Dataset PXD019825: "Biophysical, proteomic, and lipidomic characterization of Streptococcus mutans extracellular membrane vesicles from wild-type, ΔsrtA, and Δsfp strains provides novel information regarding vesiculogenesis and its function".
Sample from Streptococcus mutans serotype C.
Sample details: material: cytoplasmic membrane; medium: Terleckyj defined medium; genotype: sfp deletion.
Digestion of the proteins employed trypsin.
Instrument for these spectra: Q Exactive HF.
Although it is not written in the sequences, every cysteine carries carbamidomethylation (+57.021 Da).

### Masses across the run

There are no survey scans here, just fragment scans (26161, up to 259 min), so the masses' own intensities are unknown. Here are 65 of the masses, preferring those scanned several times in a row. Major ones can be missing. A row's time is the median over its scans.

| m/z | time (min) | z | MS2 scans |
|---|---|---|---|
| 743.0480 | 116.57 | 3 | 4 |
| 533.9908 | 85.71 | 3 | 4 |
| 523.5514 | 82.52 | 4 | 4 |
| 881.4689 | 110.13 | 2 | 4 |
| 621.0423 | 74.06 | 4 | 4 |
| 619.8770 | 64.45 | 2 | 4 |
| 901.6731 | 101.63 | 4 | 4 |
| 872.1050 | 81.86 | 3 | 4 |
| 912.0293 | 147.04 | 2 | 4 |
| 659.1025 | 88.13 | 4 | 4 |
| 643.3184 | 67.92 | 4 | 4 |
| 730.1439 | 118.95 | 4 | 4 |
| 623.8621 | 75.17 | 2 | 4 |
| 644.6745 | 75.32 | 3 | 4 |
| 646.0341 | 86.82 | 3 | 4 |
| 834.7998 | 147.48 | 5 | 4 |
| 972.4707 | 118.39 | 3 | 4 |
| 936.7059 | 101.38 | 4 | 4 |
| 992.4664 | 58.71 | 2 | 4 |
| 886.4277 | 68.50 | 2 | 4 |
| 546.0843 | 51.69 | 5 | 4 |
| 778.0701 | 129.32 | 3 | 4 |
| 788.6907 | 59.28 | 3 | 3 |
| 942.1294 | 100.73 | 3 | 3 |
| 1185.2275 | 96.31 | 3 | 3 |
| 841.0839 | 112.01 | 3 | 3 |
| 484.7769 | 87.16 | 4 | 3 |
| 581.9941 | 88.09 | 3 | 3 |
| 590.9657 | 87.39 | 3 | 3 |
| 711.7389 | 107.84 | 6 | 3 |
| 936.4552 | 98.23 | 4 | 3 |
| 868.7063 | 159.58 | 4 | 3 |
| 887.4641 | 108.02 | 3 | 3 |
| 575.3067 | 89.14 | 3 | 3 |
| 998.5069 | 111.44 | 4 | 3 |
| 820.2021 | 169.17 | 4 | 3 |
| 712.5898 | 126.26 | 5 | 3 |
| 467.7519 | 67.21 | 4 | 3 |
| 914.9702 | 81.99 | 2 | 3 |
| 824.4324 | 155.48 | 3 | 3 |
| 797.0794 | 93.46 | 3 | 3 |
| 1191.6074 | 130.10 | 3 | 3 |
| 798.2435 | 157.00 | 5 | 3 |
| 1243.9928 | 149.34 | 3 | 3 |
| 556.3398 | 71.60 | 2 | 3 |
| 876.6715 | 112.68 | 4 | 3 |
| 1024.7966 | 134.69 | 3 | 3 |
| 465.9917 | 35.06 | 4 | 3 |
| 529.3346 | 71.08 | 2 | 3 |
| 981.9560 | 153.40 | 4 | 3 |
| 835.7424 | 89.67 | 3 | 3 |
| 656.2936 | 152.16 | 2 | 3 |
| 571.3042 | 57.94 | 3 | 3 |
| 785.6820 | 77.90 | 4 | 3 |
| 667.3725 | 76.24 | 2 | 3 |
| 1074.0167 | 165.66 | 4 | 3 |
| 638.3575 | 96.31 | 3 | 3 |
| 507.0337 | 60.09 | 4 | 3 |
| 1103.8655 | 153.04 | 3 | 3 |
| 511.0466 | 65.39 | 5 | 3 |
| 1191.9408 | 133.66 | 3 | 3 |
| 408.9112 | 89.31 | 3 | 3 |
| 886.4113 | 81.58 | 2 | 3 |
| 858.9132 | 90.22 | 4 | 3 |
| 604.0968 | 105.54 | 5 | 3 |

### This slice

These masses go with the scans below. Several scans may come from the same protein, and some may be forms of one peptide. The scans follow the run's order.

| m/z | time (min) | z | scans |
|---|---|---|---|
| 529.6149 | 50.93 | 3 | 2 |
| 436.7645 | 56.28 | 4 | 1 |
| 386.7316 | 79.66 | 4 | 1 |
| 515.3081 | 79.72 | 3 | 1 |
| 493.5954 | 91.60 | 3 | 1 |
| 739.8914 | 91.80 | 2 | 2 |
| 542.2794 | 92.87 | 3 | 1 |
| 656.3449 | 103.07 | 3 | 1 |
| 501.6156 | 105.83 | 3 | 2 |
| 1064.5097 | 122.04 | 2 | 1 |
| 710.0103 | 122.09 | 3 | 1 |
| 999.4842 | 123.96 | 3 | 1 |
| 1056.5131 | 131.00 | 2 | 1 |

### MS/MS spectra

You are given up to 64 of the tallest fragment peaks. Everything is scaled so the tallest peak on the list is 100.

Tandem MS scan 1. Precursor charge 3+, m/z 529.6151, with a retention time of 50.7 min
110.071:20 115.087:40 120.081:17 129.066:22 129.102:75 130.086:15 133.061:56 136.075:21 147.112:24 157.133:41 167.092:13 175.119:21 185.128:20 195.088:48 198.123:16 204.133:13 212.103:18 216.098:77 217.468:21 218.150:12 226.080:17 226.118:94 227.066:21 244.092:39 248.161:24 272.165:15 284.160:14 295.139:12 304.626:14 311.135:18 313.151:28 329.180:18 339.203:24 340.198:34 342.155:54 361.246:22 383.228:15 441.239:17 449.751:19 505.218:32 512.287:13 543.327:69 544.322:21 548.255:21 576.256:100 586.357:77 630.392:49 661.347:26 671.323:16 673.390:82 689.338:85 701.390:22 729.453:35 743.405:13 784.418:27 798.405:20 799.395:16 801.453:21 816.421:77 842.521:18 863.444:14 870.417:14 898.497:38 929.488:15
Marked peaks: 147.112 [y1 +K] | 248.161 [y2 +T] | 361.246 [y3 +I] | 586.357 [y5 +PQ] | 673.390 [y6 +S] | 801.453 [y7 +Q] | 898.497 [y8 +P] | 449.751 [y8^2] | 195.088 [b2 +GH] | 342.155 [b3 +F] | 505.218 [b4 +Y] | 576.256 [b5 +A] | 689.338 [b6 +L] | 129.102 [y1-18] | 130.086 [y1-17] | 784.418 [y7-17] | 441.239 [y8-17^2] | 671.323 [b6-18] | 661.347 [b12-18^2] | 167.092 [a2] | 295.139 [int PQS-18] | 313.151 [int PQS] | 339.203 [int LPQ] | 110.071 [imm. H] | 120.081 [imm. F] | 136.075 [imm. Y]
Best hit: GHFYALPQSPQITK (confidence 99%)
Protein: Aspartate--tRNA ligase 2 (aspS2, Q8DRV9)

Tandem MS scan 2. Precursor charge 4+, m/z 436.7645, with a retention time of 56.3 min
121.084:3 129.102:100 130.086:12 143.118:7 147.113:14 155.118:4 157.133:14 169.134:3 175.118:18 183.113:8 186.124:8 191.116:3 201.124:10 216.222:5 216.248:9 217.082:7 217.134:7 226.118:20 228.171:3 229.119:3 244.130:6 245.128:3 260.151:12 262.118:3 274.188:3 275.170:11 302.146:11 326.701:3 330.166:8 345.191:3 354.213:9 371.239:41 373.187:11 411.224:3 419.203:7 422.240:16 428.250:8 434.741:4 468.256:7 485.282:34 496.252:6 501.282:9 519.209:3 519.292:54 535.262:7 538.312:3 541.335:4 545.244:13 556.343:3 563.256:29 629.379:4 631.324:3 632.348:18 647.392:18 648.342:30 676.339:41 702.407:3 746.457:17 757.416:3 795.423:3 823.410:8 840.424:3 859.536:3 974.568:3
Marked peaks: 147.113 [y1 +K] | 275.170 [y3 +GA] | 422.240 [y4 +F] | 519.292 [y5 +P] | 260.151 [y5^2] | 647.392 [y6 +K] | 746.457 [y7 +V] | 859.536 [y8 +I] | 974.568 [y9 +D] | 538.312 [y10^2 +T] | 428.250 [b4] | 556.343 [b5 +K] | 129.102 [y1-18] | 130.086 [y1-17] | 201.124 [y2-17] | 183.113 [b2-17] | 411.224 [b4-17] | 326.701 [b6-17^2] | 434.741 [b8-17^2] | 330.166 [int LTD] | 373.187 [int PFGA]
Best hit: KAIDKLTDIVKPFGAK (confidence 99%)
Protein: Aspartate--tRNA ligase 2 (aspS2, Q8DRV9)
Likely interfering peptide: RFDGSLFNPVR, charge 3, m/z 436.57; its peaks: 175.118 [y1] | 274.188 [y2] | 371.239 [y3] | 419.203 [b3] | 485.282 [y4] | 563.256 [b5] | 632.348 [y5] | 676.339 [b6] | 823.410 [b7]

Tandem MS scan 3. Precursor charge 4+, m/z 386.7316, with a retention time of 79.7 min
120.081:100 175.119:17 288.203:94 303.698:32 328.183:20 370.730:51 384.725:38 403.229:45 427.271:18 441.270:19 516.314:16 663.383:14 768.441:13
Marked peaks: 175.119 [y1 +R] | 288.203 [y2 +L] | 403.229 [y3 +D] | 516.314 [y4 +I] | 663.383 [y5 +F] | 328.183 [b6^2] | 768.441 [b7 +L] | 384.725 [b7^2] | 441.270 [b8^2 +I] | 120.081 [imm. F]
Best hit: RRDLGGLIFIDLR (confidence 99%)
Protein: Aspartate--tRNA ligase 2 (aspS2, Q8DRV9)

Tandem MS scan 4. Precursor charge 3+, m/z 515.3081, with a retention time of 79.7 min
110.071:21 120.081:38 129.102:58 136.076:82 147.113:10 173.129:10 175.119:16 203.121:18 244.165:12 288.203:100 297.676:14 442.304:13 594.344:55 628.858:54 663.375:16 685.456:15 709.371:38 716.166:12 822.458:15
The same neutral mass as scan 3, in a different charge state and at about the same time. Shared peaks include scan 3's y1, y2 and y5.
Marked peaks: 175.119 [y1 +R] | 288.203 [y2 +L] | 663.375 [y5 +FID] | 628.858 [b11^2] | 120.081 [imm. F]
Best hit: RRDLGGLIFIDLR (confidence 90%)
Protein: Aspartate--tRNA ligase 2 (aspS2, Q8DRV9)

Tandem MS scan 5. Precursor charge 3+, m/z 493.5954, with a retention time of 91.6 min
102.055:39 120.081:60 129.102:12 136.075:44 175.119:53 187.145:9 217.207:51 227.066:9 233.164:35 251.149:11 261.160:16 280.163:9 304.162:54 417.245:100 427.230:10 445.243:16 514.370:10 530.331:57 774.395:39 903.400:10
Marked peaks: 175.119 [y1 +R] | 304.162 [y2 +E] | 417.245 [y3 +I] | 530.331 [y4 +L] | 774.395 [y6 +DE] | 261.160 [b2 +FL] | 445.243 [b4-18] | 233.164 [a2] | 102.055 [imm. E] | 120.081 [imm. F]
Best hit: FLTTIEDELIER (confidence 99%)
Protein: Aspartate--tRNA ligase 2 (aspS2, Q8DRV9)

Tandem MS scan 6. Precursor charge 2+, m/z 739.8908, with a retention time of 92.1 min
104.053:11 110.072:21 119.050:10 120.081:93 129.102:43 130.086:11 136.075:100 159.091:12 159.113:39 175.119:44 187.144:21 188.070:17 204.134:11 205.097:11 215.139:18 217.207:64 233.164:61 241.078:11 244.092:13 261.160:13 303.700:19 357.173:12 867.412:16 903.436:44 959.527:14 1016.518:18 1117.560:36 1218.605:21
Marked peaks: 175.119 [y1 +R] | 903.436 [y7] | 1016.518 [y8 +I] | 1117.560 [y9 +T] | 1218.605 [y10 +T] | 261.160 [b2 +FL] | 233.164 [a2] | 187.144 [int LT-28] | 215.139 [int LT] | 120.081 [imm. F]
Best hit: FLTTIEDELIER (confidence 90%)
Protein: Aspartate--tRNA ligase 2 (aspS2, Q8DRV9)

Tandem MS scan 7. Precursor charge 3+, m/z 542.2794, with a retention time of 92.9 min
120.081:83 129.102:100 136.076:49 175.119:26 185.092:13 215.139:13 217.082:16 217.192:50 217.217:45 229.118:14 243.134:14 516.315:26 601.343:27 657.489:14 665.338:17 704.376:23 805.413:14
Marked peaks: 175.119 [y1 +R] | 516.315 [y4 +IVE] | 704.376 [y6 +GM] | 217.082 [b2 +SE] | 136.076 [imm. Y]
Best hit: SEYVIEVTGMIVER (confidence 90%)
Protein: Aspartate--tRNA ligase 2 (aspS2, Q8DRV9)

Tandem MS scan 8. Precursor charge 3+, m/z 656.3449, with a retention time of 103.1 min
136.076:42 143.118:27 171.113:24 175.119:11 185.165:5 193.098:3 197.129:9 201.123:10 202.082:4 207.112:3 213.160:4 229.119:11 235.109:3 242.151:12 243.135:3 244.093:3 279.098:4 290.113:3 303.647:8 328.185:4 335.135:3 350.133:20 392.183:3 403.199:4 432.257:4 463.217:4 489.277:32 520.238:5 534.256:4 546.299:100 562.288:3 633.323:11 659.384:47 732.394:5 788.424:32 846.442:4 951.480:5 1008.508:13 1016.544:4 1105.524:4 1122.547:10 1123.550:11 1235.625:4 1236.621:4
Marked peaks: 175.119 [y1 +R] | 432.257 [y4 +GSL] | 489.277 [y5 +G] | 546.299 [y6 +G] | 659.384 [y7 +L] | 788.424 [y8 +E] | 951.480 [y9 +Y] | 1008.508 [y10 +G] | 1122.547 [y11 +N] | 1235.625 [y12 +L] | 171.113 [b2 +AV] | 242.151 [b3 +A] | 520.238 [b5 +YD] | 633.323 [b6 +I] | 732.394 [b7 +V] | 1016.544 [b10 +LNG] | 1105.524 [y11-17] | 143.118 [a2] | 185.165 [int IV-28] | 201.123 [int SL] | 202.082 [int GGS] | 207.112 [int AY-28] | 213.160 [int IV] | 229.119 [int DI] | 235.109 [int AY] | 243.135 [int EL] | 279.098 [int YD] | 328.185 [int DIV] | 335.135 [int NGY] | 350.133 [int AYD] | 392.183 [int YDI] | 463.217 [int AYDI] | 136.076 [imm. Y] | 1123.550 [y11 isotope] | 1236.621 [y12 isotope]
Best hit: AVAYDIVLNGYELGGGSLR (confidence 99%)
Protein: Aspartate--tRNA ligase 2 (aspS2, Q8DRV9)

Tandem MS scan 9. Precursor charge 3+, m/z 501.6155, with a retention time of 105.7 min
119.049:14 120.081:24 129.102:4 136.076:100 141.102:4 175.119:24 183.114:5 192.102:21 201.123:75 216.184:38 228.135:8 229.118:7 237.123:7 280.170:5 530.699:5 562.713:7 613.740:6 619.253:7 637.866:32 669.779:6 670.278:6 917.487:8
Marked peaks: 175.119 [y1 +R] | 280.170 [y4^2 +LRD] | 637.866 [y11^2] | 229.118 [b2 +DL] | 917.487 [y7-17] | 201.123 [a2] | 228.135 [int LGG] | 120.081 [imm. F]
Best hit: DLGGLIFIDLRDR (confidence 90%)
Protein: Aspartate--tRNA ligase 2 (aspS2, Q8DRV9)

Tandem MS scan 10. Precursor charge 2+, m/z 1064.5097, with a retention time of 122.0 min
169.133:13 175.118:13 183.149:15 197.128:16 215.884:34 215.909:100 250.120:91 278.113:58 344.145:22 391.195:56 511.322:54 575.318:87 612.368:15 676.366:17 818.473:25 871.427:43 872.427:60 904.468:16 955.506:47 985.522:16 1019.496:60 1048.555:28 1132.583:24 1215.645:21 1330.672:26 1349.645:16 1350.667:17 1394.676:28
Marked peaks: 575.318 [y5] | 676.366 [y6 +T] | 904.468 [y8 +VE] | 1019.496 [y9 +D] | 1132.583 [y10 +I] | 1394.676 [y12 +DF] | 278.113 [b2 +NY] | 391.195 [b3 +L] | 511.322 [y5-64] | 612.368 [y6-64] | 955.506 [y9-64] | 1215.645 [y11-64] | 1330.672 [y12-64] | 250.120 [a2] | 344.145 [int LDD]
Best hit: NYLDDLDFIDVETPM(ox)LAK (confidence 90%)
Protein: Aspartate--tRNA ligase 2 (aspS2, Q8DRV9)

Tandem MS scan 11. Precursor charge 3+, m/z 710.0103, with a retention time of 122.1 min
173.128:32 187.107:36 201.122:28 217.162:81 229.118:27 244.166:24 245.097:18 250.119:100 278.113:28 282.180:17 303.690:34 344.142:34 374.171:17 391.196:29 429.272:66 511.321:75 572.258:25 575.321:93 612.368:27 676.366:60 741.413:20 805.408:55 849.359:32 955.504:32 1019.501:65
The same neutral mass as scan 10, at another charge and at about the same time. Shared peaks include scan 10's b2, b3, y5, y6 and y9.
Marked peaks: 575.321 [y5] | 676.366 [y6 +T] | 805.408 [y7 +E] | 1019.501 [y9 +DV] | 278.113 [b2 +NY] | 391.196 [b3 +L] | 849.359 [b7] | 201.122 [y2-17] | 511.321 [y5-64] | 612.368 [y6-64] | 741.413 [y7-64] | 955.504 [y9-64] | 374.171 [b3-17] | 250.119 [a2] | 229.118 [int LD] | 344.142 [int LDD]
Best hit: NYLDDLDFIDVETPM(ox)LAK (confidence 90%)
Protein: Aspartate--tRNA ligase 2 (aspS2, Q8DRV9)

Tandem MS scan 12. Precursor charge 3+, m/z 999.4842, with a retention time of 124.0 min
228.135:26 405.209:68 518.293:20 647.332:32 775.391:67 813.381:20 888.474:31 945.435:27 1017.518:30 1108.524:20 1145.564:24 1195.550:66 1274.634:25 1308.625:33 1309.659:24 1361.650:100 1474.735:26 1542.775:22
Marked peaks: 405.209 [y3 +TER] | 518.293 [y4 +I] | 647.332 [y5 +E] | 775.391 [y6 +Q] | 888.474 [y7 +I] | 1017.518 [y8 +E] | 1145.564 [y9 +Q] | 1274.634 [y10 +E] | 1361.650 [y11 +S] | 1474.735 [y12 +L] | 945.435 [b8] | 813.381 [b7-17] | 228.135 [int QV]
Best hit: QPEFTQVDLETSFLSEQEIQEITER (confidence 90%)
Protein: Aspartate--tRNA ligase 2 (aspS2, Q8DRV9)

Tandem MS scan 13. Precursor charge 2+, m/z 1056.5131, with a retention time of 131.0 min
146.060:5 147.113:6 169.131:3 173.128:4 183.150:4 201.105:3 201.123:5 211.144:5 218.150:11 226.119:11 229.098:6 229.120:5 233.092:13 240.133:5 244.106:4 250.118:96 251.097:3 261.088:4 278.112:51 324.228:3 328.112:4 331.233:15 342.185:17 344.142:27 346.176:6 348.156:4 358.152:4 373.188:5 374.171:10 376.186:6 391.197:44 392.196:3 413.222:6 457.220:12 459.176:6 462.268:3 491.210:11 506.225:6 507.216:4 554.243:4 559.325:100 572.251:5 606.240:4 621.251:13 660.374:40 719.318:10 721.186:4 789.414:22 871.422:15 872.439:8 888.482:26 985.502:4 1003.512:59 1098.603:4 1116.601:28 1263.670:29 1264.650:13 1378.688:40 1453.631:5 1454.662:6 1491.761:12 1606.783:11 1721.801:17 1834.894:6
Compared with scan 10, this peptide measures about 15.99 Da lighter. Shared peaks include that scan's b2 and b3. Moved by the same mass: that scan's y5 to 559.325, y6 to 660.374, y8 to 888.482, y9 to 1003.512, y10 to 1116.601.
Marked peaks: 147.113 [y1 +K] | 218.150 [y2 +A] | 331.233 [y3 +L] | 462.268 [y4 +M] | 559.325 [y5 +P] | 660.374 [y6 +T] | 789.414 [y7 +E] | 888.482 [y8 +V] | 1003.512 [y9 +D] | 1116.601 [y10 +I] | 1263.670 [y11 +F] | 1378.688 [y12 +D] | 1491.761 [y13 +L] | 1606.783 [y14 +D] | 1834.894 [y16 +LD] | 278.112 [b2 +NY] | 391.197 [b3 +L] | 506.225 [b4 +D] | 621.251 [b5 +D] | 201.123 [y2-17] | 985.502 [y9-18] | 261.088 [b2-17] | 373.188 [b3-18] | 374.171 [b3-17] | 250.118 [a2] | 201.105 [int PM-28] | 229.098 [int PM] | 342.185 [int PML] | 344.142 [int LDD] | 376.186 [int LDF] | 413.222 [int PMLA] | 491.210 [int DLDF]
Best hit: NYLDDLDFIDVETPMLAK (confidence 99%)
Protein: Aspartate--tRNA ligase 2 (aspS2, Q8DRV9)

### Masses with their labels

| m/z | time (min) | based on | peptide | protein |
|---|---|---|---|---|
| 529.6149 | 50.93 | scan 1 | GHFYALPQSPQITK | aspS2 |
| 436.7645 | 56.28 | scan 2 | KAIDKLTDIVKPFGAK | aspS2 |
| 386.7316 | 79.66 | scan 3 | RRDLGGLIFIDLR | aspS2 |
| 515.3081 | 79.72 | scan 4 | RRDLGGLIFIDLR | aspS2 |
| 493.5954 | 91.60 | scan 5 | FLTTIEDELIER | aspS2 |
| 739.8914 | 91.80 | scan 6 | FLTTIEDELIER | aspS2 |
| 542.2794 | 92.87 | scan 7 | SEYVIEVTGMIVER | aspS2 |
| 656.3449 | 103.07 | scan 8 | AVAYDIVLNGYELGGGSLR | aspS2 |
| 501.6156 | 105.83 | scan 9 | DLGGLIFIDLRDR | aspS2 |
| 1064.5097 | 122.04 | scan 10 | NYLDDLDFIDVETPM(ox)LAK | aspS2 |
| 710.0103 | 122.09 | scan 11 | NYLDDLDFIDVETPM(ox)LAK | aspS2 |
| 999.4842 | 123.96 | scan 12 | QPEFTQVDLETSFLSEQEIQEITER | aspS2 |
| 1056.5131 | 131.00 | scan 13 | NYLDDLDFIDVETPMLAK | aspS2 |

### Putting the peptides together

- Scans 1, 2, 3, 4, 5, 6, 7, 8, 9, 10, 11, 12 and 13: 9 peptides of Aspartate--tRNA ligase 2 (aspS2, Q8DRV9). These scans cover residues 28-42, 68-81, 153-170, 188-201, 229-253, 332-347, 366-377 and 466-484 of its 589 residues.